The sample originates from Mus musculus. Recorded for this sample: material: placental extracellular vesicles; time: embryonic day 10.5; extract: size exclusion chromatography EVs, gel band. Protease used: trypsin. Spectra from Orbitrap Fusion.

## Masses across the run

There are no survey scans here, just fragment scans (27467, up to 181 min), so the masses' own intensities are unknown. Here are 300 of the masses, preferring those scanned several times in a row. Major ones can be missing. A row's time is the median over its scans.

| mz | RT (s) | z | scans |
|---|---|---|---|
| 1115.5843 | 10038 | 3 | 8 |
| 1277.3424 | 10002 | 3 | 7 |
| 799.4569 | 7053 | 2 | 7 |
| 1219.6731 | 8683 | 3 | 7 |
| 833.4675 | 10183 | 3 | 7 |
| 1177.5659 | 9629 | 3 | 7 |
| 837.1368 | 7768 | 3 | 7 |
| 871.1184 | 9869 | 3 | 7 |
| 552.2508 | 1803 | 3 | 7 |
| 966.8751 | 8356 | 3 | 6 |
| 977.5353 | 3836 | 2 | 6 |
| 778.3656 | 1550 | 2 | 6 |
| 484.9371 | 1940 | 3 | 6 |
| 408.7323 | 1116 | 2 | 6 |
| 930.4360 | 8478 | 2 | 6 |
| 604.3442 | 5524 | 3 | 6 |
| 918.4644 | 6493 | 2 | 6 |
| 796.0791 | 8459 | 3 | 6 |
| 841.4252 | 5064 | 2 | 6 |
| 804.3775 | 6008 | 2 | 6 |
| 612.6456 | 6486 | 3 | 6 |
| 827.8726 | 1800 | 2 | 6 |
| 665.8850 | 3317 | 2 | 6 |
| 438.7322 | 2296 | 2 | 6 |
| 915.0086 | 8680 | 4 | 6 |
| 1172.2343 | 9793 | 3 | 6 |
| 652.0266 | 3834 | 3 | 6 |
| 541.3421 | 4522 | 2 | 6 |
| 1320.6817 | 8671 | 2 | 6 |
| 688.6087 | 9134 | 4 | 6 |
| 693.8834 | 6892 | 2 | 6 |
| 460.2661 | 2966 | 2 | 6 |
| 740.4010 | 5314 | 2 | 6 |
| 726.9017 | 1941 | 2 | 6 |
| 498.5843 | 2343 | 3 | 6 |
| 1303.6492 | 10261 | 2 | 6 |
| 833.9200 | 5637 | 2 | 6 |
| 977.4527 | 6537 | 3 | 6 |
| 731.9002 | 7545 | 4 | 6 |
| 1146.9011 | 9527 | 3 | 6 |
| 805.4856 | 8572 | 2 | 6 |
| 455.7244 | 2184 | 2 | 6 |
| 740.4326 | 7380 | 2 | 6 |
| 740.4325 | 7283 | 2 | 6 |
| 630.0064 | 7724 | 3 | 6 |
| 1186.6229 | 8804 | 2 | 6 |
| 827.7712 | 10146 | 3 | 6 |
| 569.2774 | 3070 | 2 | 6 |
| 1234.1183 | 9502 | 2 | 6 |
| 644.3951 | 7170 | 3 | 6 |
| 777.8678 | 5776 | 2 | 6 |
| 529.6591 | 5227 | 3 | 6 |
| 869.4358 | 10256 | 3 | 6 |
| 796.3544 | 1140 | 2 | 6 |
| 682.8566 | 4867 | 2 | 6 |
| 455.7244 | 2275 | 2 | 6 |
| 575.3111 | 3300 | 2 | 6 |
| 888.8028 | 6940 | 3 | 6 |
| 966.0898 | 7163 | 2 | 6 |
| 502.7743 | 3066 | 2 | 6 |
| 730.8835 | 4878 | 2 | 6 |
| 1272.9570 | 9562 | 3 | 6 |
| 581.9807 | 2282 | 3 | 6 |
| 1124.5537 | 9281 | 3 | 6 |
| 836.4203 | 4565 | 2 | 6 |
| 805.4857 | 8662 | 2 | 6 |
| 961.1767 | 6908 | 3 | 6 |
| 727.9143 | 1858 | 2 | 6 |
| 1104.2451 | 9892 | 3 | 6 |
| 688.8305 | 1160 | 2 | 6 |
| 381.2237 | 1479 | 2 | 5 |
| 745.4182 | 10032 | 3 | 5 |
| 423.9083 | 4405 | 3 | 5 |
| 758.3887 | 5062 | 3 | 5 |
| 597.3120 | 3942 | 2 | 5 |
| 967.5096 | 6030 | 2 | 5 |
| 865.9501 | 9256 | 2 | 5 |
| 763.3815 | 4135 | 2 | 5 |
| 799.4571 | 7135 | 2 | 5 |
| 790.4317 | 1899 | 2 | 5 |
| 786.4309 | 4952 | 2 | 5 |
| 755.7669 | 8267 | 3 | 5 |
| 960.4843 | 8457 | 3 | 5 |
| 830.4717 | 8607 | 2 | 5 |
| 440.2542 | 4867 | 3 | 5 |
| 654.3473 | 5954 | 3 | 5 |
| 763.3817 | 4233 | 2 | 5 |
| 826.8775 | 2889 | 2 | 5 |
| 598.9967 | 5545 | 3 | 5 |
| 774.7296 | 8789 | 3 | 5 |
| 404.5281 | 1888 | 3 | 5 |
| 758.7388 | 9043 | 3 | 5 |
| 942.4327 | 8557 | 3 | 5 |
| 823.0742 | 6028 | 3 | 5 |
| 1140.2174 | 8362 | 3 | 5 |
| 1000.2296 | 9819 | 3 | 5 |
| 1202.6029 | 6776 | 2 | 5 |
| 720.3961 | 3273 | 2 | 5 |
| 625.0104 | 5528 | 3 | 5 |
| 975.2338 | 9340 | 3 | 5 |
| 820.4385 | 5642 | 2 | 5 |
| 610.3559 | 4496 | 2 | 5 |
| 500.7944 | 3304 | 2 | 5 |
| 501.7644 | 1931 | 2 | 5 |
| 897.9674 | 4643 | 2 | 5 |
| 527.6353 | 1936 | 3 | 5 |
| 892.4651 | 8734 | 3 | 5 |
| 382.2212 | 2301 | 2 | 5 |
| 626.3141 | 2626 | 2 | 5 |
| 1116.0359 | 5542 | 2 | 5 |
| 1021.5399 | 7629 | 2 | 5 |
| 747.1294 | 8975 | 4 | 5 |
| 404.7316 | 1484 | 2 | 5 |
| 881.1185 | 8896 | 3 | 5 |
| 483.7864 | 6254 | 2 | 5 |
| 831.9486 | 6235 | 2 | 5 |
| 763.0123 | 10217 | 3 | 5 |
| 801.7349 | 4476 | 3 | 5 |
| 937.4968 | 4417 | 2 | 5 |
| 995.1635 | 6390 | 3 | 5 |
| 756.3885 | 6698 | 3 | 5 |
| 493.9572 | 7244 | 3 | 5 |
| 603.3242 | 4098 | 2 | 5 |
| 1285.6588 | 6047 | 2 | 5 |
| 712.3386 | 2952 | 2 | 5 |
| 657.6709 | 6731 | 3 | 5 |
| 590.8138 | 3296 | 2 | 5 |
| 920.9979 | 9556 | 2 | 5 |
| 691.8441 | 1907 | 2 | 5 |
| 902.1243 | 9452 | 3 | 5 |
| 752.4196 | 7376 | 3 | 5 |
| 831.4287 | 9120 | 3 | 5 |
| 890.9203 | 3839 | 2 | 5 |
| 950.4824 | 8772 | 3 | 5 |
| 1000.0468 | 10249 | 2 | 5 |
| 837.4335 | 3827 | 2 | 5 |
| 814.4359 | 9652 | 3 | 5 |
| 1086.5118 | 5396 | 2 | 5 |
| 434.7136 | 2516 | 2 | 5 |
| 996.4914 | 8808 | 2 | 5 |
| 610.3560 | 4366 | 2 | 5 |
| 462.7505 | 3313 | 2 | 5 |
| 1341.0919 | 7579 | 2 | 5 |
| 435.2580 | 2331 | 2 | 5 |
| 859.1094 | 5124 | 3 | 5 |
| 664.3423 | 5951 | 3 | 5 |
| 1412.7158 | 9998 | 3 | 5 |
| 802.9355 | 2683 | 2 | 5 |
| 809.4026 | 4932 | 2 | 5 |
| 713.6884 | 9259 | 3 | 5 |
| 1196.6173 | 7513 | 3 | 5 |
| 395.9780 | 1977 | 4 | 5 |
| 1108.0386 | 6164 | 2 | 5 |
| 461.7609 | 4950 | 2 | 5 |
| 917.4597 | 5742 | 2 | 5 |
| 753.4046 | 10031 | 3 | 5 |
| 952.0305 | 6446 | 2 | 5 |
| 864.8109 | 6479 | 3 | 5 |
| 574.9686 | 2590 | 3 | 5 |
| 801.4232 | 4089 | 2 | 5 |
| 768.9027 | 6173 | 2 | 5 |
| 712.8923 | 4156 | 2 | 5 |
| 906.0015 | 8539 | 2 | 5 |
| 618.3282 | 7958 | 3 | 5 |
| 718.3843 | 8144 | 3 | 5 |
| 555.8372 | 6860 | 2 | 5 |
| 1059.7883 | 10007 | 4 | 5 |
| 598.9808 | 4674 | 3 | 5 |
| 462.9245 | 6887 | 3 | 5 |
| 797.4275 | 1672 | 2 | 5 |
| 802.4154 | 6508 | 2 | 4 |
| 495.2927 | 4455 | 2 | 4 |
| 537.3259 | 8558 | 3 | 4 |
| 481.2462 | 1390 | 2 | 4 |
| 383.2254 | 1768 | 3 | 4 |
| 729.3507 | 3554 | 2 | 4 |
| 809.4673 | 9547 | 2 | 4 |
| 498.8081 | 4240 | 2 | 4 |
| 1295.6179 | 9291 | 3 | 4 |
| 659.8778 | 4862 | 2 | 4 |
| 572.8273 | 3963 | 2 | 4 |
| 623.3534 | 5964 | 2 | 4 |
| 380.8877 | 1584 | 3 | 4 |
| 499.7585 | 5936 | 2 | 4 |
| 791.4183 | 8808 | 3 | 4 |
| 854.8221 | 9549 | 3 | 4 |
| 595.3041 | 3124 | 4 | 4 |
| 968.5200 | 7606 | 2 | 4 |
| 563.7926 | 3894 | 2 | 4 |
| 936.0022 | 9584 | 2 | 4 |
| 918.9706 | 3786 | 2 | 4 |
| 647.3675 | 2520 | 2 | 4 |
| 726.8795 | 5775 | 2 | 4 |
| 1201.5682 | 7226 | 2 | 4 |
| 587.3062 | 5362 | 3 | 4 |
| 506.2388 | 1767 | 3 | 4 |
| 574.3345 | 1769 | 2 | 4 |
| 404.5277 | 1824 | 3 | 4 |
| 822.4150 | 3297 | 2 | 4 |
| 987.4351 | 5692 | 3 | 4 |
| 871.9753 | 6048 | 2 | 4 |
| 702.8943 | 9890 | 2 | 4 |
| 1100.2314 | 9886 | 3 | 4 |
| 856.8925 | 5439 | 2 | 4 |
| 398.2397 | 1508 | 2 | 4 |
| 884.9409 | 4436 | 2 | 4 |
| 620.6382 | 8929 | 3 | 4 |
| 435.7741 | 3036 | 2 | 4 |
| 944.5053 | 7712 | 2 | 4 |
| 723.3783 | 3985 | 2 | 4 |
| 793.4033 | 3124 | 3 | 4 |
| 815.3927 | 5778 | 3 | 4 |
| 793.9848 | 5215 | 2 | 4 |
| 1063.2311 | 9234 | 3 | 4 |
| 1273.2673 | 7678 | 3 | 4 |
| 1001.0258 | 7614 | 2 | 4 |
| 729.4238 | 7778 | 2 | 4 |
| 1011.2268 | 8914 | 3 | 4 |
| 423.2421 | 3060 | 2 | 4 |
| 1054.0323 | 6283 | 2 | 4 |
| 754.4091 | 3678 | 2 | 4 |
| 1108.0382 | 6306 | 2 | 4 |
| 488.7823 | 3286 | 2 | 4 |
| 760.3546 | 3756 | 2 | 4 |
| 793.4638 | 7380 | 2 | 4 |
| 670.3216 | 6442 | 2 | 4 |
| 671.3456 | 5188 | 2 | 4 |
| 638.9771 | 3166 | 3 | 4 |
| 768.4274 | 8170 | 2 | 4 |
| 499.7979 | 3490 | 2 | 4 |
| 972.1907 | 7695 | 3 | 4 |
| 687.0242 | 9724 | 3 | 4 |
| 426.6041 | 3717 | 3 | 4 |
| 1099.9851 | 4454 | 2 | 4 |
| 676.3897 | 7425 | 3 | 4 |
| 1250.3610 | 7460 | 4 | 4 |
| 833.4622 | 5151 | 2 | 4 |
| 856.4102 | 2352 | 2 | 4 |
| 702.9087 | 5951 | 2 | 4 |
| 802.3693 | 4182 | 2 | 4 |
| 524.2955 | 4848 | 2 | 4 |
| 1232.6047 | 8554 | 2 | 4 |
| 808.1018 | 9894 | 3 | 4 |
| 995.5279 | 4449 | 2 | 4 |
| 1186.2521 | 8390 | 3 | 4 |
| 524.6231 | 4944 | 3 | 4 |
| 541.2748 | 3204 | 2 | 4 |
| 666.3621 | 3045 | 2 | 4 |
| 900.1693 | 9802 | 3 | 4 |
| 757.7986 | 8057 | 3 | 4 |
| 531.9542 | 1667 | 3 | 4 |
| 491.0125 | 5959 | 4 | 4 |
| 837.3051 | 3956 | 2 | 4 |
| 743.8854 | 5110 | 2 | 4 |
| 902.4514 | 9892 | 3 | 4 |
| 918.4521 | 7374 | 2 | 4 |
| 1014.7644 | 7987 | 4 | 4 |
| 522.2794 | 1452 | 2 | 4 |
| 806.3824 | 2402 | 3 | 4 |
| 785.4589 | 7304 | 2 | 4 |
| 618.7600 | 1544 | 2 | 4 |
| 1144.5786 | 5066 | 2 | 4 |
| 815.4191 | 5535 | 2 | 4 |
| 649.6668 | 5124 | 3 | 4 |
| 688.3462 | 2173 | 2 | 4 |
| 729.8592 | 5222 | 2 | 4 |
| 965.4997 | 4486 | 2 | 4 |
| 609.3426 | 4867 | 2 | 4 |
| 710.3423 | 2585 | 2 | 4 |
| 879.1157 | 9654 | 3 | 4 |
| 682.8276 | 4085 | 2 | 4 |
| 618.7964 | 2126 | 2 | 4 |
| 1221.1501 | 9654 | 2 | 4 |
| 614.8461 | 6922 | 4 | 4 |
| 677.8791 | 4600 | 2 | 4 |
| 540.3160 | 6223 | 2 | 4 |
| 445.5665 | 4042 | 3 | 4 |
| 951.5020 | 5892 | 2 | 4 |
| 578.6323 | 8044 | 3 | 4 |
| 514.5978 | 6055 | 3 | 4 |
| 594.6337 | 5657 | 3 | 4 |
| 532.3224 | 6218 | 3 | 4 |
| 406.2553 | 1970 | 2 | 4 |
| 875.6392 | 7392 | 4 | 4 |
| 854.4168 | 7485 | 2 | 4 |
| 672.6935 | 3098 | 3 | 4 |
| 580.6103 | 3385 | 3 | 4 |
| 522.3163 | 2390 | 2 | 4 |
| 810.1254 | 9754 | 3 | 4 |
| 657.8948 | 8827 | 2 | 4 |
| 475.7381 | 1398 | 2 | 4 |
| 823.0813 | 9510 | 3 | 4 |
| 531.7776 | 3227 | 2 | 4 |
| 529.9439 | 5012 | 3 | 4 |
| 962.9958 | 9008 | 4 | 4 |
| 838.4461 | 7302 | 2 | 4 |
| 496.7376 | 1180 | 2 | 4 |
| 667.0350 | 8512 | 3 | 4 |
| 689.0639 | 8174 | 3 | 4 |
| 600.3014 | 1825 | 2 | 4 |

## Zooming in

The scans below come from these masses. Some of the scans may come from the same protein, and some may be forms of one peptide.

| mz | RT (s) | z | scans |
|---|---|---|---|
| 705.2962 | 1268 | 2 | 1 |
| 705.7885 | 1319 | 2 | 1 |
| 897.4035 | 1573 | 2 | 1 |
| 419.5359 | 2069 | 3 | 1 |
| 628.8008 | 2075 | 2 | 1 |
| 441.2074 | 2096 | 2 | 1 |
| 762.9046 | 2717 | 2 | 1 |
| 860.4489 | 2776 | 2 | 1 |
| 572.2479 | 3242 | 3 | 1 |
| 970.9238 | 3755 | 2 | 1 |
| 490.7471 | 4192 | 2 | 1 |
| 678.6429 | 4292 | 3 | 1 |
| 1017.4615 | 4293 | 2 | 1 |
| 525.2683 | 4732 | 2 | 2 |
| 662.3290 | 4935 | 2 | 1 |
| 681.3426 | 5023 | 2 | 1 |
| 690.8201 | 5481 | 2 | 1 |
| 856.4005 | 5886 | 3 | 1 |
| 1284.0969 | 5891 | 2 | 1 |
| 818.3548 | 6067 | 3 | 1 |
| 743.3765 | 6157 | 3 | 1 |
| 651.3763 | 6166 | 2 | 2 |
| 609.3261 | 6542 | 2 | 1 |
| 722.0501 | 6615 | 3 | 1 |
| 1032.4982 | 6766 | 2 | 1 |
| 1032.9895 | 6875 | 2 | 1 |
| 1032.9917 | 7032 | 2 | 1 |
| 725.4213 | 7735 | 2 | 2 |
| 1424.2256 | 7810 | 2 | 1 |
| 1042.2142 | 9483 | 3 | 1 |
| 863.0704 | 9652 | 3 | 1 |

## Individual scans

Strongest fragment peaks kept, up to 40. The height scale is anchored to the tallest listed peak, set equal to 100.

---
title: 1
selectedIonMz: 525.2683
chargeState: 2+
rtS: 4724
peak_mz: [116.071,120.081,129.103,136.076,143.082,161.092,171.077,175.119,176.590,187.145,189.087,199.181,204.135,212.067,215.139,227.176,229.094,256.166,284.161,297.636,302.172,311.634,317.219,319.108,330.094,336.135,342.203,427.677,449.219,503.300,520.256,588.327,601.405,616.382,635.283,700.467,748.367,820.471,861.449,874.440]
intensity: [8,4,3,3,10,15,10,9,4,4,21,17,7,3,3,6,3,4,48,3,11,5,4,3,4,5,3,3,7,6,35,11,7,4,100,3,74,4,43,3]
Proposed peptide: STLIDALC[+58.0055]R
Confidence: good, 90%
Alternative assignments: none
From: Tripeptidyl-peptidase 2 (Tpp2, Q64514)
Annotated peaks: a_2 at 161.092; b_2-H2O at 171.077; y_1 at 175.119; internal TL-CO at 187.145; b_2 at 189.087; internal LI-CO at 199.181; internal TL at 215.139; internal LI at 227.176; b_3-H2O at 284.161; b_3 at 302.172; y_2-NH3 at 319.108; y_2 at 336.135; internal LID at 342.203; y_3 at 449.219; y_4 at 520.256; y_5 at 635.283; y_6 at 748.367; y_7 at 861.449

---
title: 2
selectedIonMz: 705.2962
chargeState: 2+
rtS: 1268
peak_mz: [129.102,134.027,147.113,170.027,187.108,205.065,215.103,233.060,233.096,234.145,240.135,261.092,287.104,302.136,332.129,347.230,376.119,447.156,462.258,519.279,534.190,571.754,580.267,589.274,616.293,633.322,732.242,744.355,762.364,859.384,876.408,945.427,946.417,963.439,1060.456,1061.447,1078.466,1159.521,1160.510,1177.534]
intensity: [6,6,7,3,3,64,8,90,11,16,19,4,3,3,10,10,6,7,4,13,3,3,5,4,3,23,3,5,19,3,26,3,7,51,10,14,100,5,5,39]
Proposed peptide: AC[+58.0055]VDSNENGDLSK
Confidence: good, 90%
Alternative assignments: none
From: Tripeptidyl-peptidase 2 (Tpp2, Q64514)
Annotated peaks: y_1-H2O at 129.102; y_1 at 147.113; internal VD-CO at 187.108; a_2 at 205.065; internal VD at 215.103; b_2 at 233.060; internal C[+58.0055]V-CO at 233.096; y_2 at 234.145; internal C[+58.0055]V at 261.092; internal NGD at 287.104; internal VDS at 302.136; b_3 at 332.129; y_3 at 347.230; internal C[+58.0055]VD at 376.119; b_4 at 447.156; y_4 at 462.258; y_5 at 519.279; b_5 at 534.190; y_11-H2O++ at 580.267; y_11++ at 589.274; y_6-NH3 at 616.293; y_6 at 633.322; y_7-H2O at 744.355; y_7 at 762.364; y_8-NH3 at 859.384; y_8 at 876.408; y_9-H2O at 945.427; y_9-NH3 at 946.417; y_9 at 963.439; y_10-H2O at 1060.456; y_10-NH3 at 1061.447; y_10 at 1078.466; y_11-H2O at 1159.521; y_11-NH3 at 1160.510; y_11 at 1177.534

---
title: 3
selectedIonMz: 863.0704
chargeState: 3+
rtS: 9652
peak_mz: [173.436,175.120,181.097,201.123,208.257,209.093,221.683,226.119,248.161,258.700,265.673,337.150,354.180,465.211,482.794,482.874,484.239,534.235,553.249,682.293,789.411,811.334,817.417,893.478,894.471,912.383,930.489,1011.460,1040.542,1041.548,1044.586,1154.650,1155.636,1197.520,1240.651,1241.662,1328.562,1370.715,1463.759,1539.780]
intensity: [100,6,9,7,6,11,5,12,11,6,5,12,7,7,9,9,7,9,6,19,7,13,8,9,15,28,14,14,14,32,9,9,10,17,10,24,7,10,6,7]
Proposed peptide: YGLPDSLAILSEMGEVTEGMMDTK
Confidence: good, 90%
Alternative assignments: none
From: PAT complex subunit CCDC47 (Ccdc47, Q9D024)
Annotated peaks: y_2 at 248.161; internal PDSLA at 484.239; y_6 at 682.293; a_8 at 789.411; y_7 at 811.334; b_8 at 817.417; y_8 at 912.383; b_9 at 930.489; y_9 at 1011.460; y_11 at 1197.520; b_12-H2O at 1241.662; y_12 at 1328.562

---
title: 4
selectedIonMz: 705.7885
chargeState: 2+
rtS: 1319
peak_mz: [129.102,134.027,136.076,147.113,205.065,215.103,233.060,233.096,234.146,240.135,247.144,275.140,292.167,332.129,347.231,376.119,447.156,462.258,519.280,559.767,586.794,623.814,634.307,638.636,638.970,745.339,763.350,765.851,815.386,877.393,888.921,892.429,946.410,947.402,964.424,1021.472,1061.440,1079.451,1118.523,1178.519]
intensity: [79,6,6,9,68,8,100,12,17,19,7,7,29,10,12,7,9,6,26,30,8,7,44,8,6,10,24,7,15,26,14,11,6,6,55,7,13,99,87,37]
Against scan 2, the neutral mass is about 0.98 Da heavier. Shared peaks include scan 2's b_2, b_3, b_4, y_1, y_2, y_3, y_4 and y_5. Moved by the same mass: scan 2's y_6 to 634.307, y_7 to 763.350, y_8 to 877.393, y_9 to 964.424, y_10 to 1079.451.
Proposed peptide: AC[+58.0055]VDSNEN[+0.9840]GDLSK
Confidence: good, 90%
Alternative assignments: none
From: Tripeptidyl-peptidase 2 (Tpp2, Q64514)
Annotated peaks: y_1-H2O at 129.102; y_1 at 147.113; a_2 at 205.065; internal VD at 215.103; b_2 at 233.060; y_2 at 234.146; b_3 at 332.129; y_3 at 347.231; internal C[+58.0055]VD at 376.119; b_4 at 447.156; y_4 at 462.258; y_5 at 519.280; y_6 at 634.307; y_7-H2O at 745.339; y_7 at 763.350; y_8 at 877.393; y_9-H2O at 946.410; y_9-NH3 at 947.402; y_9 at 964.424; y_10-H2O at 1061.440; y_10 at 1079.451; y_11 at 1178.519

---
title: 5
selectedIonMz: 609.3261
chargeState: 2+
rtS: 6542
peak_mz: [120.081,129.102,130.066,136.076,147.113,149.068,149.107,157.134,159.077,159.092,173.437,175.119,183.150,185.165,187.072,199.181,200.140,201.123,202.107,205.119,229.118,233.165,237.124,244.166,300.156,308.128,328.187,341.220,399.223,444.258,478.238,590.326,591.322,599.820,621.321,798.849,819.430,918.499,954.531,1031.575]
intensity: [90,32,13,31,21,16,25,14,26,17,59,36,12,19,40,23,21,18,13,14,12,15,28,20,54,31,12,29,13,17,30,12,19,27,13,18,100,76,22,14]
Proposed peptide: DALVDIIGIC[+58.0055]K
Confidence: good, 90%
Alternative assignments: none
From: Replication protein A 70 kDa DNA-binding subunit (Rpa1, Q8VEE4)
Annotated peaks: y_1-H2O at 129.102; y_1 at 147.113; a_2 at 159.077; b_2 at 187.072; b_3 at 300.156; y_2 at 308.128; internal LVD at 328.187; b_4 at 399.223; y_4 at 478.238; y_5 at 591.322; y_7 at 819.430; y_8 at 918.499; y_9 at 1031.575

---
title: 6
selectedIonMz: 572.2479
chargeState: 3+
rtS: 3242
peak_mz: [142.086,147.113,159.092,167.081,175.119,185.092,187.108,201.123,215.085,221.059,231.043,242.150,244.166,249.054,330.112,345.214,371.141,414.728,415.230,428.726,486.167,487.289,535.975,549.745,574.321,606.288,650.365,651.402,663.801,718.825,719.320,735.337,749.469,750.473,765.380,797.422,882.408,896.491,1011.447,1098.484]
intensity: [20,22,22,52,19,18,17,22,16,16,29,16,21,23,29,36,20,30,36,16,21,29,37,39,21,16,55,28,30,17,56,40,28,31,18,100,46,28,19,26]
Proposed peptide: EMQDLSEFC[+58.0055]SDKPK
Confidence: good, 90%
Alternative assignments: none
From: PAT complex subunit CCDC47 (Ccdc47, Q9D024)
Annotated peaks: y_1 at 147.113; y_2 at 244.166; b_3-H2O at 371.141; b_4-H2O at 486.167; y_4 at 487.289; y_9++ at 549.745; y_5 at 574.321; y_10++ at 606.288; y_11++ at 663.801; y_12-H2O++ at 718.825; y_12-NH3++ at 719.320; y_6 at 735.337; y_7 at 882.408; y_8 at 1011.447; y_9 at 1098.484

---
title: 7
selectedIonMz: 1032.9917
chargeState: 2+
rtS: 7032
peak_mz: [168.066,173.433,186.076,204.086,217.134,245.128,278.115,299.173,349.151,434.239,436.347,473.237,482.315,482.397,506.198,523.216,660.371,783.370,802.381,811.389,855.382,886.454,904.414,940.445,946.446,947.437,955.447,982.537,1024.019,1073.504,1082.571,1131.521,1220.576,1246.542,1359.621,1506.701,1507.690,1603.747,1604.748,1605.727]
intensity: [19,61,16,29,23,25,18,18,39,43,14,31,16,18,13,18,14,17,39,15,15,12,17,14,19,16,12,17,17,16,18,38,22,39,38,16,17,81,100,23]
Proposed peptide: AIGGYPFLN[+0.9840]GQYFIQC[+58.0055]SK
Confidence: good, 90%
Alternative assignments: none
From: Napsin-A (Napsa, O09043)
Annotated peaks: internal GGY at 278.115; b_4 at 299.173; internal GQY at 349.151; internal PFLN[+0.9840] at 473.237; y_4-NH3 at 506.198; y_4 at 523.216; y_6 at 783.370; y_13++ at 802.381; y_7 at 946.446; y_7 isotope at 947.437; y_9 at 1131.521; y_10 at 1246.542; y_11 at 1359.621; y_12 at 1506.701; y_12 isotope at 1507.690; y_13 at 1603.747; y_13 isotope at 1604.748; y_13 2nd isotope at 1605.727

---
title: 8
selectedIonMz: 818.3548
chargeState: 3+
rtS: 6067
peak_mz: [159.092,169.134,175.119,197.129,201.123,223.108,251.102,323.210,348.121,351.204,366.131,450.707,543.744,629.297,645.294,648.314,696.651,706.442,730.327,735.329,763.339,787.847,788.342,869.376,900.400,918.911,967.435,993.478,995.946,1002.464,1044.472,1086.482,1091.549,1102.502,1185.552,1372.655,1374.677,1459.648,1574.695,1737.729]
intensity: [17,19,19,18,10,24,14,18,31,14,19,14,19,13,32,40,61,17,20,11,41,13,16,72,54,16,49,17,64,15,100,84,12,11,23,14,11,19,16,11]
Proposed peptide: YSDPGPVYDC[+58.0055]LVWHDGETWR
Confidence: good, 90%
Alternative assignments: none
From: Tripeptidyl-peptidase 2 (Tpp2, Q64514)
Annotated peaks: immonium W at 159.092; internal PV-CO at 169.134; y_1 at 175.119; internal PV at 197.129; a_2 at 223.108; b_2 at 251.102; b_3-H2O at 348.121; internal PGPV at 351.204; b_3 at 366.131; y_7++ at 450.707; y_8++ at 543.744; internal PGPVYD at 629.297; y_5 at 648.314; y_17+++ at 696.651; y_11++ at 730.327; y_6 at 763.339; y_12++ at 787.847; y_12++ isotope at 788.342; y_13++ at 869.376; y_7 at 900.400; y_14++ at 918.911; y_15++ at 967.435; y_16++ at 995.946; y_17++ at 1044.472; y_8 at 1086.482; y_9 at 1185.552; y_11 at 1459.648; y_13 at 1737.729

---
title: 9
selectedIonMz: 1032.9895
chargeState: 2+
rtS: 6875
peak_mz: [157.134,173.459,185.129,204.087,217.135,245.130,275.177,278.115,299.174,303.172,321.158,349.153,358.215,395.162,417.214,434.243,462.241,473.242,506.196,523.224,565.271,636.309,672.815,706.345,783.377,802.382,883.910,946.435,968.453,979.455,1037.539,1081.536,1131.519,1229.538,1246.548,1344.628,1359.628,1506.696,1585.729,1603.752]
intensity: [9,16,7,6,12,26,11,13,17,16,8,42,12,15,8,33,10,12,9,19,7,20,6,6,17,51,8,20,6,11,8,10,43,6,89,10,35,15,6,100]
Same precursor as scan 7, but 3 min earlier. Recurring here: that scan's y_6, y_7, y_9, y_10, y_11, y_12, y_13 and y_13++.
Proposed peptide: AIGGYPFLN[+0.9840]GQYFIQC[+58.0055]SK
Confidence: good, 90%
Alternative assignments: none
From: Napsin-A (Napsa, O09043)
Annotated peaks: a_2 at 157.134; b_2 at 185.129; internal PF-CO at 217.135; internal PF at 245.130; internal GGY at 278.115; b_4 at 299.174; internal GQY at 349.153; internal PFL at 358.215; y_3 at 395.162; a_5 at 434.243; b_5 at 462.241; internal PFLN[+0.9840] at 473.242; y_4-NH3 at 506.196; y_4 at 523.224; y_5 at 636.309; y_6 at 783.377; y_13++ at 802.382; y_14++ at 883.910; y_7 at 946.435; y_9 at 1131.519; y_10-NH3 at 1229.538; y_10 at 1246.548; y_11 at 1359.628; y_12 at 1506.696; y_13-H2O at 1585.729; y_13 at 1603.752

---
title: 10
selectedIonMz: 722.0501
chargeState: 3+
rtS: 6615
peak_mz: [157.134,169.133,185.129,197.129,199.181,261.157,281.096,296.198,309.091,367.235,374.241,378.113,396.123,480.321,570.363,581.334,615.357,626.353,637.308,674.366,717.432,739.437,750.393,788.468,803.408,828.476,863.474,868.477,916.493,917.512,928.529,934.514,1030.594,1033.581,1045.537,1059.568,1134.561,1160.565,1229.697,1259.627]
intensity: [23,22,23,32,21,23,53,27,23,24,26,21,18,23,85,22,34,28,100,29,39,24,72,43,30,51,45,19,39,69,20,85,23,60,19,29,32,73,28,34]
Proposed peptide: FC[+58.0055]SLPEKGTLIEAFPVLGGK
Confidence: good, 90%
Alternative assignments: none
From: Tripeptidyl-peptidase 2 (Tpp2, Q64514)
Annotated peaks: y_3 at 261.157; a_2 at 281.096; b_2 at 309.091; internal PVLG at 367.235; y_4 at 374.241; b_3-H2O at 378.113; b_3 at 396.123; y_6 at 570.363; internal PEKGTL at 626.353; y_7 at 717.432; y_8 at 788.468; y_16++ at 828.476; y_9 at 917.512; y_18++ at 928.529; y_10 at 1030.594; b_10 at 1134.561
Probably mixed in: ALVDELEWEIAR, 2+, precursor 722.38. Ions: b_2 at 185.129; y_5 at 674.366; y_6 at 803.408; y_7 at 916.493; y_8 at 1045.537; y_9 at 1160.565; y_10 at 1259.627

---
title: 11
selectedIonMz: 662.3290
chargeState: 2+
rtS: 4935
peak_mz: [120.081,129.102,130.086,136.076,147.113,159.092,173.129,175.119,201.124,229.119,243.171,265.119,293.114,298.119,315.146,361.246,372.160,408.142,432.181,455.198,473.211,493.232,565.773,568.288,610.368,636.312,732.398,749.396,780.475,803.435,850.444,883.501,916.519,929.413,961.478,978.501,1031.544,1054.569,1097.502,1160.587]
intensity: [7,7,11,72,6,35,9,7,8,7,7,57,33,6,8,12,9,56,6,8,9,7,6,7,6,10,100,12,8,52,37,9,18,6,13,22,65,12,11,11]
Proposed peptide: YEDLAPC[+58.0055]ITLK
Confidence: good, 90%
Alternative assignments: none
From: Tripeptidyl-peptidase 2 (Tpp2, Q64514)
Annotated peaks: y_1-H2O at 129.102; y_1-NH3 at 130.086; immonium Y at 136.076; y_1 at 147.113; internal DL-CO at 201.124; internal DL at 229.119; y_2-NH3 at 243.171; a_2 at 265.119; b_2 at 293.114; y_3 at 361.246; internal PC[+58.0055]I at 372.160; b_3 at 408.142; internal PC[+58.0055]IT at 473.211; y_6 at 732.398; y_7 at 803.435; y_8 at 916.519; y_9 at 1031.544; y_10 at 1160.587

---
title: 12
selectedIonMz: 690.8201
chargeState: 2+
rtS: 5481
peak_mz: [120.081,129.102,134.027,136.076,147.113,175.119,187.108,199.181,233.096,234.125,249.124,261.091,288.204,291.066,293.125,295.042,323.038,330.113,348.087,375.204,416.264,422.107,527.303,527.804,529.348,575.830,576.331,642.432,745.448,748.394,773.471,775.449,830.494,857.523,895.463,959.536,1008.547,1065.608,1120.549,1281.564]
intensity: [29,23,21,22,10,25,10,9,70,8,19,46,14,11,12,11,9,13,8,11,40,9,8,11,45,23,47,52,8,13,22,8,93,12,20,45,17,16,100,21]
Proposed peptide: VC[+58.0055]C[+58.0055]EGMLIQLR
Confidence: good, 90%
Alternative assignments: none
From: PAT complex subunit CCDC47 (Ccdc47, Q9D024)
Annotated peaks: y_1 at 175.119; a_2 at 233.096; b_2 at 261.091; y_2 at 288.204; internal C[+58.0055]E at 291.066; internal C[+58.0055]C[+58.0055]-CO at 295.042; internal C[+58.0055]C[+58.0055] at 323.038; internal C[+58.0055]EG at 348.087; y_3 at 416.264; b_3 at 422.107; y_4 at 529.348; y_5 at 642.432; y_6 at 773.471; y_7 at 830.494; y_8 at 959.536; y_9 at 1120.549; y_10 at 1281.564

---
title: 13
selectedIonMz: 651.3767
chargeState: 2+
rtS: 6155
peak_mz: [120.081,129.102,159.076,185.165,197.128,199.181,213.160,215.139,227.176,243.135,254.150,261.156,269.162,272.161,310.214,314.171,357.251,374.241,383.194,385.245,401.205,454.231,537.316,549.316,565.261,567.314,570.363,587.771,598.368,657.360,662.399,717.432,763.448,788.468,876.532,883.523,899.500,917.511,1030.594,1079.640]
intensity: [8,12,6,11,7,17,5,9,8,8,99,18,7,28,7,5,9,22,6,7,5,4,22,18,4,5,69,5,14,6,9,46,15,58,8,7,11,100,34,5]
Relative to scan 10, this peptide measures about 862.39 Da lighter. The peaks in common include scan 10's y_3, y_4, y_6, y_7, y_8, y_9 and y_10.
Proposed peptide: GTLIEAFPVLGGK
Confidence: firm, 99%
Alternative assignments: none
From: Tripeptidyl-peptidase 2 (Tpp2, Q64514)
Annotated peaks: immonium F at 120.081; y_1-H2O at 129.102; b_2 at 159.076; internal VL-CO at 185.165; internal PV at 197.128; internal LI-CO at 199.181; internal VL at 213.160; internal TL at 215.139; internal LI at 227.176; internal IE at 243.135; b_3-H2O at 254.150; y_3 at 261.156; b_3 at 272.161; internal PVL at 310.214; internal IEA at 314.171; a_4 at 357.251; y_4 at 374.241; b_4 at 385.245; b_6-H2O at 567.314; y_6 at 570.363; y_7 at 717.432; y_8 at 788.468; y_9-H2O at 899.500; y_9 at 917.511; y_10 at 1030.594

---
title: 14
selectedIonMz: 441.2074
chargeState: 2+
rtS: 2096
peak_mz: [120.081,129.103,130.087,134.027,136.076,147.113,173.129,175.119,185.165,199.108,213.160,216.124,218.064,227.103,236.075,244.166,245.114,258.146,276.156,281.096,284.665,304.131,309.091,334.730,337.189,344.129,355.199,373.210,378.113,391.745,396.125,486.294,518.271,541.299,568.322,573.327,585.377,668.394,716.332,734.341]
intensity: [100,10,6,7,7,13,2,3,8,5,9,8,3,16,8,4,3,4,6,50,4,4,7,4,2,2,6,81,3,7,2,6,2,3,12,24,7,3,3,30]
Proposed peptide: FC[+58.0055]SLPEK
Confidence: good, 90%
Alternative assignments: none
From: Tripeptidyl-peptidase 2 (Tpp2, Q64514)
Annotated peaks: immonium F at 120.081; y_1-H2O at 129.103; y_1-NH3 at 130.087; y_1 at 147.113; internal PE-CO at 199.108; internal PE at 227.103; y_2-H2O at 258.146; y_2 at 276.156; a_2 at 281.096; b_2 at 309.091; y_3-H2O at 355.199; y_3 at 373.210; b_3-H2O at 378.113; b_3 at 396.125; y_4 at 486.294; y_5 at 573.327; y_6-H2O at 716.332; y_6 at 734.341

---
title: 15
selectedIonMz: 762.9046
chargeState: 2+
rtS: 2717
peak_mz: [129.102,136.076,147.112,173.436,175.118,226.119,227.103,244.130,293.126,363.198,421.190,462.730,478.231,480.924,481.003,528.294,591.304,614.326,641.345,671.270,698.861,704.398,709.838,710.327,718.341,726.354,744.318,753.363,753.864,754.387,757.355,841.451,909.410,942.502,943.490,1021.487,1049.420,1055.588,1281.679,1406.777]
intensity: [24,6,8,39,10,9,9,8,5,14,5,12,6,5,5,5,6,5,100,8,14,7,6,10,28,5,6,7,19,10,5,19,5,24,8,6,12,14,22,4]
Proposed peptide: KDPEITHLIDSTR
Confidence: firm, 99%
Alternative assignments: none
From: Carboxypeptidase M (Cpm, Q80V42)
Annotated peaks: y_1 at 175.118; b_2-H2O at 226.119; b_2-NH3 at 227.103; b_2 at 244.130; y_3 at 363.198; y_4 at 478.231; y_9++ at 528.294; y_5 at 591.304; y_11++ at 641.345; y_12++ at 698.861; y_6 at 704.398; precursor-NH3++ at 754.387; y_7 at 841.451; y_8 at 942.502; y_8 isotope at 943.490; y_9 at 1055.588; y_11 at 1281.679

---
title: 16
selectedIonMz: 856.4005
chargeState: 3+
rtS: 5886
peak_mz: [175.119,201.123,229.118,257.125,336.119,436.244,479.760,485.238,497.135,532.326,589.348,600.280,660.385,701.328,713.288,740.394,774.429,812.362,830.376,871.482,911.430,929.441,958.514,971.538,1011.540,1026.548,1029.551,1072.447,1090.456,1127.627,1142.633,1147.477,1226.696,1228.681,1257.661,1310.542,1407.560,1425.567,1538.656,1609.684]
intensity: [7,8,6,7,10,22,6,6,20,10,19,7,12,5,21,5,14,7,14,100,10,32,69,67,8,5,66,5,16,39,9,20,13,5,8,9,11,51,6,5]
Proposed peptide: EGLHYTEVC[+58.0055]GYDIASPNAGPLFR
Confidence: good, 90%
Alternative assignments: none
From: Tripeptidyl-peptidase 2 (Tpp2, Q64514)
Annotated peaks: y_1 at 175.119; internal EV-CO at 201.123; internal EV at 229.118; internal GYD at 336.119; y_8++ at 436.244; y_9++ at 479.760; internal C[+58.0055]GYD at 497.135; y_4 at 532.326; y_5 at 589.348; b_5 at 600.280; y_6 at 660.385; b_6 at 701.328; b_12++ at 713.288; y_7 at 774.429; b_7-H2O at 812.362; b_7 at 830.376; y_8 at 871.482; b_8-H2O at 911.430; b_8 at 929.441; y_9 at 958.514; y_10-H2O at 1011.540; y_10 at 1029.551; b_9-H2O at 1072.447; b_9 at 1090.456; y_11 at 1142.633; b_10 at 1147.477; y_12 at 1257.661; b_11 at 1310.542; b_12-H2O at 1407.560; b_12 at 1425.567; b_13 at 1538.656; b_14 at 1609.684

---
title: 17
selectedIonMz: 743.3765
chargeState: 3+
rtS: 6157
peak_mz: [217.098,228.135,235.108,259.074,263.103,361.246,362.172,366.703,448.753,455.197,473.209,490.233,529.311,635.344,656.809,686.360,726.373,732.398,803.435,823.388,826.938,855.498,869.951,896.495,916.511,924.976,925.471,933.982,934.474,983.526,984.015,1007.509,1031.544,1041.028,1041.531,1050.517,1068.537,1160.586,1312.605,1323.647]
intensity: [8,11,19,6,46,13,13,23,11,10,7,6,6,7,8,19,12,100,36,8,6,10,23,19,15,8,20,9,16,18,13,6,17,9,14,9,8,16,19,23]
Relative to scan 11, this peptide measures about 904.46 Da heavier. Recurring here: scan 11's y_3, y_6, y_7, y_8, y_9 and y_10. Moved by the same mass: scan 11's b_3 to 1312.605 (b_11 here).
Proposed peptide: FDVQSSLKYEDLAPC[+58.0055]ITLK
Confidence: good, 90%
Alternative assignments: none
From: Tripeptidyl-peptidase 2 (Tpp2, Q64514)
Annotated peaks: internal VQ at 228.135; a_2 at 235.108; internal PC[+58.0055] at 259.074; b_2 at 263.103; y_3 at 361.246; b_3 at 362.172; y_6++ at 366.703; b_4-NH3 at 473.209; b_4 at 490.233; y_5 at 635.344; b_11++ at 656.809; y_12++ at 726.373; y_6 at 732.398; y_7 at 803.435; y_15++ at 869.951; y_8 at 916.511; y_16-H2O++ at 924.976; y_16++ at 933.982; y_16++ isotope at 934.474; y_9 at 1031.544; y_18++ at 1041.028; y_18++ isotope at 1041.531; b_9 at 1068.537; y_10 at 1160.586; b_11 at 1312.605; y_11 at 1323.647

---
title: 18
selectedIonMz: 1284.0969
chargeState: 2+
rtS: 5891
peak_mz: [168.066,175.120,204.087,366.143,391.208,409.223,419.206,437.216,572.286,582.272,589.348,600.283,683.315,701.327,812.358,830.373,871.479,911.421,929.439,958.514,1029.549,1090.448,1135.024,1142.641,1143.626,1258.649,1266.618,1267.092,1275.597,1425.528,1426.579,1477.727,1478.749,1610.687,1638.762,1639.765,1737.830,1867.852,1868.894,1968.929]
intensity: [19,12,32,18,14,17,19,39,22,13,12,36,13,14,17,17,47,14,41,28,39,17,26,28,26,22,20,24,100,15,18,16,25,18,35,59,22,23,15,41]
The same neutral mass as scan 16, in a different charge state and at about the same time. Shared peaks include that scan's b_8, b_9, y_1, y_5, y_8, y_9, y_10 and y_11.
Proposed peptide: EGLHYTEVC[+58.0055]GYDIASPNAGPLFR
Confidence: good, 90%
Alternative assignments: none
From: Tripeptidyl-peptidase 2 (Tpp2, Q64514)
Annotated peaks: y_1 at 175.120; a_4 at 409.223; b_4-H2O at 419.206; b_4 at 437.216; a_5 at 572.286; b_5-H2O at 582.272; y_5 at 589.348; b_5 at 600.283; b_6-H2O at 683.315; b_6 at 701.327; b_7-H2O at 812.358; b_7 at 830.373; y_8 at 871.479; b_8-H2O at 911.421; b_8 at 929.439; y_9 at 958.514; y_10 at 1029.549; b_9 at 1090.448; y_11 at 1142.641; y_11 isotope at 1143.626; precursor-NH3++ at 1275.597; y_15 at 1638.762; y_15 isotope at 1639.765; y_16 at 1737.830

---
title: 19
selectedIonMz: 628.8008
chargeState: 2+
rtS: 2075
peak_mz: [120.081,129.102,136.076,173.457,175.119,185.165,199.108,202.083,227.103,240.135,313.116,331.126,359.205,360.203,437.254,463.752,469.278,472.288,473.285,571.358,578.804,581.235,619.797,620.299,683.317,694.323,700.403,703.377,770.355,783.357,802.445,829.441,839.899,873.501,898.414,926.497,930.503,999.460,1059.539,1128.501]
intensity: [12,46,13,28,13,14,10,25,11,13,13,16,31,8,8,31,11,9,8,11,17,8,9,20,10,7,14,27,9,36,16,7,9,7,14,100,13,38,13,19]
Proposed peptide: KETGASSFLC[+58.0055]R
Confidence: good, 90%
Alternative assignments: none
From: Tripeptidyl-peptidase 2 (Tpp2, Q64514)
Annotated peaks: immonium F at 120.081; y_1 at 175.119; b_2-H2O at 240.135; precursor-H2O++ at 619.797; precursor-NH3++ at 620.299; y_5 at 683.317; y_6 at 770.355; y_8 at 898.414; y_9 at 999.460; y_10 at 1128.501
Probably mixed in: TPEQVTEIANR, 2+, precursor 629.33. Ions: b_2 at 199.108; y_3 at 360.203; y_4 at 473.285; y_6 at 703.377; y_7 at 802.445; y_8 at 930.503; y_9 at 1059.539

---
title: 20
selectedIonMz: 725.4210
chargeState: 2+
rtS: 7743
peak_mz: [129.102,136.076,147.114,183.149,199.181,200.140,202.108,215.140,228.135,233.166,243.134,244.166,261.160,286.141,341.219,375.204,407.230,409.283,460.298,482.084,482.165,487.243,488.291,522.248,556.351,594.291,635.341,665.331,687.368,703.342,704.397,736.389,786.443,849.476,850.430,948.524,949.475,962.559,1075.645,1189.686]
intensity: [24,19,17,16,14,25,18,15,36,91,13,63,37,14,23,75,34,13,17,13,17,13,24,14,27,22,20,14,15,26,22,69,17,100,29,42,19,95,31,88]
Proposed peptide: FLNLLLTLDYPK
Confidence: firm, 99%
Alternative assignments: none
From: Procollagen-lysine,2-oxoglutarate 5-dioxygenase 2 (Plod2, Q9R0B9)
Annotated peaks: y_1-H2O at 129.102; immonium Y at 136.076; y_1 at 147.114; internal LN-CO at 200.140; internal LT at 215.140; internal LN at 228.135; a_2 at 233.166; y_2 at 244.166; b_2 at 261.160; internal LNL at 341.219; b_3 at 375.204; y_3 at 407.230; a_4 at 460.298; b_4 at 488.291; y_5 at 635.341; y_6 at 736.389; y_7 at 849.476; y_8 at 962.559; y_9 at 1075.645; y_10 at 1189.686

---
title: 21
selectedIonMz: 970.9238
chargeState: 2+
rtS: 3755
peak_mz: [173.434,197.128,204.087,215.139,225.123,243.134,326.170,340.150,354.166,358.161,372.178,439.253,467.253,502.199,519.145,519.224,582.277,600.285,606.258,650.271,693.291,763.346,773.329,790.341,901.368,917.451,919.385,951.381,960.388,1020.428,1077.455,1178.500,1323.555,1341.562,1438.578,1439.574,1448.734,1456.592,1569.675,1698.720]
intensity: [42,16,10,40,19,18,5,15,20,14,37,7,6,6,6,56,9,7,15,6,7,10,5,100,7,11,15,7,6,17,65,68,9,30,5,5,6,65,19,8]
Proposed peptide: EIEIDYTGTEPSSPC[+58.0055]NK
Confidence: good, 90%
Alternative assignments: none
From: Cell cycle control protein 50A (Tmem30a, Q8VEK0)
Annotated peaks: a_2 at 215.139; b_2-H2O at 225.123; b_2 at 243.134; internal EID-H2O at 340.150; b_3-H2O at 354.166; internal EID at 358.161; b_3 at 372.178; b_4-H2O at 467.253; y_4-NH3 at 502.199; y_4 at 519.224; b_5-H2O at 582.277; b_5 at 600.285; y_5 at 606.258; y_6 at 693.291; b_6 at 763.346; y_7 at 790.341; y_8-H2O at 901.368; y_8 at 919.385; y_9 at 1020.428; y_10 at 1077.455; y_11 at 1178.500; y_12-H2O at 1323.555; y_12 at 1341.562; y_13-H2O at 1438.578; y_13-NH3 at 1439.574; y_13 at 1456.592; y_14 at 1569.675; y_15 at 1698.720

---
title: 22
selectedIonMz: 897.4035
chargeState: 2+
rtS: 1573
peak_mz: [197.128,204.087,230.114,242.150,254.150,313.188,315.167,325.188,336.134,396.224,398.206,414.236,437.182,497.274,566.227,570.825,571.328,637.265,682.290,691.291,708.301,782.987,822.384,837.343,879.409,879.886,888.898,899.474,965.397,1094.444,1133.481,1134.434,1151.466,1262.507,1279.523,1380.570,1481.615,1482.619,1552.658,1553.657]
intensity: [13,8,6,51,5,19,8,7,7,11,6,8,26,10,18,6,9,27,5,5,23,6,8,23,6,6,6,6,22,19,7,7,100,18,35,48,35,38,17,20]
Proposed peptide: AAVATTQGEQEAAETC[+58.0055]R
Confidence: good, 90%
Alternative assignments: none
From: Nucleolar complex protein 2 homolog (Noc2l, Q9WV70)
Annotated peaks: internal TQ at 230.114; b_3 at 242.150; b_4 at 313.188; y_2 at 336.134; b_5-H2O at 396.224; b_5 at 414.236; y_3 at 437.182; b_6-H2O at 497.274; y_4 at 566.227; y_5 at 637.265; y_6 at 708.301; y_7 at 837.343; precursor-NH3++ at 888.898; y_8 at 965.397; y_9 at 1094.444; y_10-NH3 at 1134.434; y_10 at 1151.466; y_11-NH3 at 1262.507; y_11 at 1279.523; y_12 at 1380.570; y_13 at 1481.615; y_13 isotope at 1482.619; y_14 at 1552.658; y_14 isotope at 1553.657

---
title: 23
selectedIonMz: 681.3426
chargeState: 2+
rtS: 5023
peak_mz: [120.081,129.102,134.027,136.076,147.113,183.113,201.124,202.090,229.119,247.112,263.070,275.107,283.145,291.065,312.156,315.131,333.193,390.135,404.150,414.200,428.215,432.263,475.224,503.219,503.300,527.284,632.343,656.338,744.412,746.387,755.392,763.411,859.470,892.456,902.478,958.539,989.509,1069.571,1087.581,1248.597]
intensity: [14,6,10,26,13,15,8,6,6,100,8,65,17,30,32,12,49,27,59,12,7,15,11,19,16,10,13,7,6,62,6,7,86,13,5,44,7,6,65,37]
Proposed peptide: IC[+58.0055]EVINEAVWK
Confidence: good, 90%
Alternative assignments: none
From: Tripeptidyl-peptidase 2 (Tpp2, Q64514)
Annotated peaks: y_1-H2O at 129.102; y_1 at 147.113; internal EV-CO at 201.124; internal EV at 229.119; a_2 at 247.112; internal C[+58.0055]E-CO at 263.070; b_2 at 275.107; internal C[+58.0055]E at 291.065; internal NEA at 315.131; y_2 at 333.193; internal C[+58.0055]EV at 390.135; b_3 at 404.150; internal NEAV at 414.200; internal INEA at 428.215; y_3 at 432.263; a_4 at 475.224; b_4 at 503.219; y_4 at 503.300; y_5 at 632.343; y_6 at 746.387; y_7 at 859.470; y_8 at 958.539; y_9-H2O at 1069.571; y_9 at 1087.581; y_10 at 1248.597

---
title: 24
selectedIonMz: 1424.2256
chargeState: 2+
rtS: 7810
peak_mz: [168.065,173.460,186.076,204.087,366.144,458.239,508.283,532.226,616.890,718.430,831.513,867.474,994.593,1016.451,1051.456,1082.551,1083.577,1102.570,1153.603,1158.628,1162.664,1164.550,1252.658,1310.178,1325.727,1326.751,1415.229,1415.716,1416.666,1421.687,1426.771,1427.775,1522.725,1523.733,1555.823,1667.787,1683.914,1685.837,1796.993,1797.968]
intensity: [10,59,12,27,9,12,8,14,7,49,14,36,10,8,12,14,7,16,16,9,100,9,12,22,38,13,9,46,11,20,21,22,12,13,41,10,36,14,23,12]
Proposed peptide: LDSTDIYNELKETYPAYLPLYVAR
Confidence: firm, 99%
Alternative assignments: none
From: Tripeptidyl-peptidase 2 (Tpp2, Q64514)
Annotated peaks: y_4 at 508.283; b_5 at 532.226; y_6 at 718.430; y_7 at 831.513; y_8 at 994.593; b_9 at 1051.456; y_19++ at 1158.628; y_10 at 1162.664; b_10 at 1164.550; y_22++ at 1310.178; y_11 at 1325.727; y_11 isotope at 1326.751; precursor-H2O++ at 1415.229; precursor-NH3++ at 1415.716; b_12 at 1421.687; y_12 at 1426.771; y_12 isotope at 1427.775; b_13 at 1522.725; b_13 isotope at 1523.733; y_13 at 1555.823; b_14-H2O at 1667.787; y_14 at 1683.914; y_15 at 1796.993; y_15 isotope at 1797.968

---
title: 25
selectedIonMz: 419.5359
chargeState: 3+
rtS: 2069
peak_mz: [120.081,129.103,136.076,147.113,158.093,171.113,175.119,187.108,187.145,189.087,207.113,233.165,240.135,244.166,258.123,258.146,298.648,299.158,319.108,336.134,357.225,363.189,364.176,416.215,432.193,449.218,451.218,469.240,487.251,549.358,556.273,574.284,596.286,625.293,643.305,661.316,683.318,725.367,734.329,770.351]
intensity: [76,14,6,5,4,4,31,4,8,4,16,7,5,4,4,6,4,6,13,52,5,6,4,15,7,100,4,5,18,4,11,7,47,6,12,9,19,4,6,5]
Same neutral mass as scan 19, in a different charge state and at about the same time. Shared peaks include that scan's y_1, y_5 and y_6.
Proposed peptide: KETGASSFLC[+58.0055]R
Confidence: good, 90%
Alternative assignments: none
From: Tripeptidyl-peptidase 2 (Tpp2, Q64514)
Annotated peaks: immonium F at 120.081; y_1-NH3 at 158.093; y_1 at 175.119; b_2-H2O at 240.135; b_2 at 258.146; y_4++ at 298.648; y_2-NH3 at 319.108; y_2 at 336.134; b_4 at 416.215; y_3-NH3 at 432.193; y_3 at 449.218; b_5-H2O at 469.240; b_5 at 487.251; b_6-H2O at 556.273; b_6 at 574.284; y_4 at 596.286; b_7-H2O at 643.305; b_7 at 661.316; y_5 at 683.318; y_6 at 770.351

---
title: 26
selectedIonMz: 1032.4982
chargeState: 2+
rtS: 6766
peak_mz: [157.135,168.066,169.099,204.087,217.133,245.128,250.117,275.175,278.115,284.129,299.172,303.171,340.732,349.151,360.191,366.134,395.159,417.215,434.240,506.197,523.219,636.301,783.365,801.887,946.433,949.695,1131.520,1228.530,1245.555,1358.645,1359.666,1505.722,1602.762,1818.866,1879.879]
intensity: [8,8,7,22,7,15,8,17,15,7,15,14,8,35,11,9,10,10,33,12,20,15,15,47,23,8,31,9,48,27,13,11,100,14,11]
Compared with scan 9, the neutral mass is about 0.98 Da lighter. Recurring here: scan 9's b_4, y_3, y_4, y_5, y_6, y_7 and y_9. Moved by the same mass, divided by the ion's charge: scan 9's y_10 to 1245.555, y_11 to 1358.645, y_12 to 1505.722, y_13 to 1602.762, y_13++ to 801.887.
Proposed peptide: AIGGYPFLNGQYFIQC[+58.0055]SK
Confidence: good, 90%
Alternative assignments: none
From: Napsin-A (Napsa, O09043)
Annotated peaks: a_2 at 157.135; internal PF-CO at 217.133; internal PF at 245.128; internal GGY at 278.115; b_4 at 299.172; internal GQY at 349.151; y_3 at 395.159; y_4-NH3 at 506.197; y_4 at 523.219; y_5 at 636.301; y_6 at 783.365; y_13++ at 801.887; y_7 at 946.433; y_9 at 1131.520; y_10-NH3 at 1228.530; y_10 at 1245.555; y_11 at 1358.645; y_11 isotope at 1359.666; y_12 at 1505.722; y_13 at 1602.762; y_16 at 1879.879

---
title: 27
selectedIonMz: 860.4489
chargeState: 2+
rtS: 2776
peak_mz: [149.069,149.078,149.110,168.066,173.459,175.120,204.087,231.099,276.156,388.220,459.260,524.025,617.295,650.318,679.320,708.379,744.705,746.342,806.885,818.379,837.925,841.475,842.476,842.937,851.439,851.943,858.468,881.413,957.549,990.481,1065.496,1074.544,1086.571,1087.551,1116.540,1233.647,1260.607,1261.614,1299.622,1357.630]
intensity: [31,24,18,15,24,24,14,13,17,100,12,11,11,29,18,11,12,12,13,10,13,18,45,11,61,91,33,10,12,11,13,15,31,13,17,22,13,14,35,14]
Proposed peptide: QTEKFEVSVNVAPGSK
Confidence: good, 90%
Alternative assignments: none
From: Inter alpha-trypsin inhibitor, heavy chain 4 (Itih4, A6X935)
Annotated peaks: internal TE at 231.099; y_4 at 388.220; y_5 at 459.260; b_5-NH3 at 617.295; b_6-NH3 at 746.342; precursor-H2O++ at 851.439; precursor-NH3++ at 851.943; y_9 at 858.468; y_10 at 957.549; y_11 at 1086.571; y_12 at 1233.647; b_11 at 1261.614

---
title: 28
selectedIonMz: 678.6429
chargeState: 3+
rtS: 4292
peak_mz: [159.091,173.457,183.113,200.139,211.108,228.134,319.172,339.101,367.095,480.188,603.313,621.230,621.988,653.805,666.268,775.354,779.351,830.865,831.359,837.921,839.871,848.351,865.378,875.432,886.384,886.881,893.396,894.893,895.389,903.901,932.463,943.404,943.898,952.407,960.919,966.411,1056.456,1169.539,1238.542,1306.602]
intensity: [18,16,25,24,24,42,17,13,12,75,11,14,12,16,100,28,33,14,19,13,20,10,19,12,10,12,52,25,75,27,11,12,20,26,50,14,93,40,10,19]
Proposed peptide: LNQENEHIYNLWC[+58.0055]SGR
Confidence: good, 90%
Alternative assignments: none
From: PAT complex subunit CCDC47 (Ccdc47, Q9D024)
Annotated peaks: immonium W at 159.091; a_2 at 200.139; b_2-NH3 at 211.108; b_2 at 228.134; y_3 at 319.172; y_4 at 480.188; y_10++ at 653.805; y_5 at 666.268; y_12++ at 775.354; y_6 at 779.351; y_13-H2O++ at 830.865; y_13-NH3++ at 831.359; y_13++ at 839.871; b_7-NH3 at 848.351; b_7 at 865.378; y_7 at 893.396; y_14-H2O++ at 894.893; y_14-NH3++ at 895.389; y_14++ at 903.901; y_15-NH3++ at 952.407; y_15++ at 960.919; y_8 at 1056.456; y_9 at 1169.539; b_10-NH3 at 1238.542; y_10 at 1306.602

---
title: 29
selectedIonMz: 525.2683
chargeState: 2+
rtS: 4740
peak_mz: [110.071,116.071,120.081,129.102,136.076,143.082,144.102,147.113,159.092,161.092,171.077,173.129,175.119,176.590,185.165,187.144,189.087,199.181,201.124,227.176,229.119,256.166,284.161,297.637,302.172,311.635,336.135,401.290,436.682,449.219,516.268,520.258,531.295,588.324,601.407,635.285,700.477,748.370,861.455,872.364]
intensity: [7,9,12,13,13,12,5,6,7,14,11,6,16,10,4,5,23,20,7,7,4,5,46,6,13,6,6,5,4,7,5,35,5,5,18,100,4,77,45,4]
Same precursor as scan 1 and at about the same time. Shared peaks include scan 1's b_3, y_1, y_2, y_3, y_4, y_5, y_6 and y_7.
Proposed peptide: STLIDALC[+58.0055]R
Confidence: good, 90%
Alternative assignments: none
From: Tripeptidyl-peptidase 2 (Tpp2, Q64514)
Annotated peaks: a_2 at 161.092; b_2-H2O at 171.077; y_1 at 175.119; b_2 at 189.087; internal LI-CO at 199.181; internal ID-CO at 201.124; internal LI at 227.176; internal ID at 229.119; b_3-H2O at 284.161; b_3 at 302.172; y_2 at 336.135; y_3 at 449.219; precursor-H2O++ at 516.268; y_4 at 520.258; y_5 at 635.285; y_6 at 748.370; y_7 at 861.455

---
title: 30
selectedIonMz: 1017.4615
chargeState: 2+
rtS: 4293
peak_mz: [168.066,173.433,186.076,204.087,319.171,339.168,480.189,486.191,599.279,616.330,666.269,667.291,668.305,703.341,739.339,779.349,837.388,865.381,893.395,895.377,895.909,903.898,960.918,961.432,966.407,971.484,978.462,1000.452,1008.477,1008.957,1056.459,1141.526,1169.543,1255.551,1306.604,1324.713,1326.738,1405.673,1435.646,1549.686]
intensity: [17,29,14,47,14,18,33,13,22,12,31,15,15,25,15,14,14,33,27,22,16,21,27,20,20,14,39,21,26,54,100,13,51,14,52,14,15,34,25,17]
The same neutral mass as scan 28, at another charge and at about the same time. Recurring here: scan 28's y_5, y_6, y_7, y_8, y_9, y_10, y_14++ and y_15++.
Proposed peptide: LNQENEHIYNLWC[+58.0055]SGR
Confidence: good, 90%
Alternative assignments: none
From: PAT complex subunit CCDC47 (Ccdc47, Q9D024)
Annotated peaks: y_3 at 319.171; b_3-NH3 at 339.168; y_4 at 480.189; internal NQEN at 486.191; b_5 at 599.279; y_5 at 666.269; y_6 at 779.349; a_7 at 837.388; b_7 at 865.381; y_7 at 893.395; y_14-NH3++ at 895.377; y_14++ at 903.898; y_15++ at 960.918; b_8-NH3 at 961.432; b_8 at 978.462; precursor-NH3++ at 1008.957; y_8 at 1056.459; b_9 at 1141.526; y_9 at 1169.543; y_10 at 1306.604; y_11 at 1435.646; y_12 at 1549.686

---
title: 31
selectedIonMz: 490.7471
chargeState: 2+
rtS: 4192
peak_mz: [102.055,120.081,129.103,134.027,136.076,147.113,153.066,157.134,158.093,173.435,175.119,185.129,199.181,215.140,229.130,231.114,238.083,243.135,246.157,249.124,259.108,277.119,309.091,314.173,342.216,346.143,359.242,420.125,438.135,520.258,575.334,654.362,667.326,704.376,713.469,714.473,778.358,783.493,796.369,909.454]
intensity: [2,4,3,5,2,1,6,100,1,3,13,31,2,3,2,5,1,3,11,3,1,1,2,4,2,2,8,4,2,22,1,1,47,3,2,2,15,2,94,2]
Proposed peptide: AIEFC[+58.0055]IAR
Confidence: good, 90%
Alternative assignments: none
From: Tripeptidyl-peptidase 2 (Tpp2, Q64514)
Annotated peaks: immonium E at 102.055; immonium F at 120.081; a_2 at 157.134; y_1-NH3 at 158.093; y_1 at 175.119; b_2 at 185.129; internal IE-CO at 215.140; y_2-NH3 at 229.130; internal IE at 243.135; y_2 at 246.157; internal EF-CO at 249.124; internal EF-H2O at 259.108; internal EF at 277.119; internal FC[+58.0055] at 309.091; b_3 at 314.173; y_3-NH3 at 342.216; internal C[+58.0055]IA at 346.143; y_3 at 359.242; internal EFC[+58.0055]-H2O at 420.125; internal EFC[+58.0055] at 438.135; y_4 at 520.258; y_5 at 667.326; y_6-H2O at 778.358; y_6 at 796.369; y_7 at 909.454

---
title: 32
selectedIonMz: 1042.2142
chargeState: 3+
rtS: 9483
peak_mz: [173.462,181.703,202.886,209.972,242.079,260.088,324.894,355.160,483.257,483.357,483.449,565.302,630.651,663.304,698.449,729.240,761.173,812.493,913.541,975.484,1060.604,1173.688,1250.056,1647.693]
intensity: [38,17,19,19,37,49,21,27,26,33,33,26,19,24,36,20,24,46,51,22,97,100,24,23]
Proposed peptide: DGSIPLPAEILAGGC[+58.0055]AGGSQVIFTNPLEIVK
Confidence: tentative, 60%
Alternative assignments: none
From: Electrogenic aspartate/glutamate antiporter SLC25A12, mitochondrial (Slc25a12, Q8BH59), if the peptide is right
Annotated peaks: b_3-H2O at 242.079; b_3 at 260.088; b_4-H2O at 355.160; b_6-H2O at 565.302; y_6 at 698.449; y_7 at 812.493; y_8 at 913.541; y_9 at 1060.604; y_10 at 1173.688

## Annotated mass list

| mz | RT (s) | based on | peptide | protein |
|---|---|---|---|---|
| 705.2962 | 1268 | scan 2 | AC[+58.0055]VDSNENGDLSK | Tpp2 |
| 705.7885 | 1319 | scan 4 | AC[+58.0055]VDSNEN[+0.9840]GDLSK | Tpp2 |
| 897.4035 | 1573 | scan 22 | AAVATTQGEQEAAETC[+58.0055]R | Noc2l |
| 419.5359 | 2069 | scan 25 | KETGASSFLC[+58.0055]R | Tpp2 |
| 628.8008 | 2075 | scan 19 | KETGASSFLC[+58.0055]R | Tpp2 |
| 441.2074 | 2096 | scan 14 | FC[+58.0055]SLPEK | Tpp2 |
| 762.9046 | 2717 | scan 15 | KDPEITHLIDSTR | Cpm |
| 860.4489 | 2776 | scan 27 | QTEKFEVSVNVAPGSK | Itih4 |
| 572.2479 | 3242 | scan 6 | EMQDLSEFC[+58.0055]SDKPK | Ccdc47 |
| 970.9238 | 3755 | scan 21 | EIEIDYTGTEPSSPC[+58.0055]NK | Tmem30a |
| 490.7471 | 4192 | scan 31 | AIEFC[+58.0055]IAR | Tpp2 |
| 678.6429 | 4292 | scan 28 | LNQENEHIYNLWC[+58.0055]SGR | Ccdc47 |
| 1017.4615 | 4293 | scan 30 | LNQENEHIYNLWC[+58.0055]SGR | Ccdc47 |
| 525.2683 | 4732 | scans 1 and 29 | STLIDALC[+58.0055]R | Tpp2 |
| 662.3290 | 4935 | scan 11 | YEDLAPC[+58.0055]ITLK | Tpp2 |
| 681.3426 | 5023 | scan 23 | IC[+58.0055]EVINEAVWK | Tpp2 |
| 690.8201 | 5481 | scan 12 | VC[+58.0055]C[+58.0055]EGMLIQLR | Ccdc47 |
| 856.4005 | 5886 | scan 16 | EGLHYTEVC[+58.0055]GYDIASPNAGPLFR | Tpp2 |
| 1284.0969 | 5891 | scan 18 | EGLHYTEVC[+58.0055]GYDIASPNAGPLFR | Tpp2 |
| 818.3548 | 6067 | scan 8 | YSDPGPVYDC[+58.0055]LVWHDGETWR | Tpp2 |
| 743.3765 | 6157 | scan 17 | FDVQSSLKYEDLAPC[+58.0055]ITLK | Tpp2 |
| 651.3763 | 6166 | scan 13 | GTLIEAFPVLGGK | Tpp2 |
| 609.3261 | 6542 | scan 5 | DALVDIIGIC[+58.0055]K | Rpa1 |
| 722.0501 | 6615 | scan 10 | FC[+58.0055]SLPEKGTLIEAFPVLGGK | Tpp2 |
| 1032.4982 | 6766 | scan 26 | AIGGYPFLNGQYFIQC[+58.0055]SK | Napsa |
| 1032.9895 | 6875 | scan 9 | AIGGYPFLN[+0.9840]GQYFIQC[+58.0055]SK | Napsa |
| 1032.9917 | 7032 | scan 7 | AIGGYPFLN[+0.9840]GQYFIQC[+58.0055]SK | Napsa |
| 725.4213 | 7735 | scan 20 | FLNLLLTLDYPK | Plod2 |
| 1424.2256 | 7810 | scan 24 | LDSTDIYNELKETYPAYLPLYVAR | Tpp2 |
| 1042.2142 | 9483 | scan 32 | DGSIPLPAEILAGGC[+58.0055]AGGSQVIFTNPLEIVK (uncertain) | Slc25a12, if the peptide is right |
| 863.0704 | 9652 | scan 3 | YGLPDSLAILSEMGEVTEGMMDTK | Ccdc47 |

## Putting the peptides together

- Scans 1, 2, 4, 8, 10, 11, 13, 14, 16, 17, 18, 19, 23, 24, 25, 29 and 31: 13 peptides of Tripeptidyl-peptidase 2 (Tpp2, Q64514). These scans cover residues 19-29, 188-220, 341-351, 606-628, 709-736, 773-791, 1049-1072 and 1131-1139 of its 1262 residues.
- Scans 3, 6, 12, 28 and 30: 4 peptides of PAT complex subunit CCDC47 (Ccdc47, Q9D024). These scans cover residues 197-223, 275-288 and 293-316 of its 483 residues.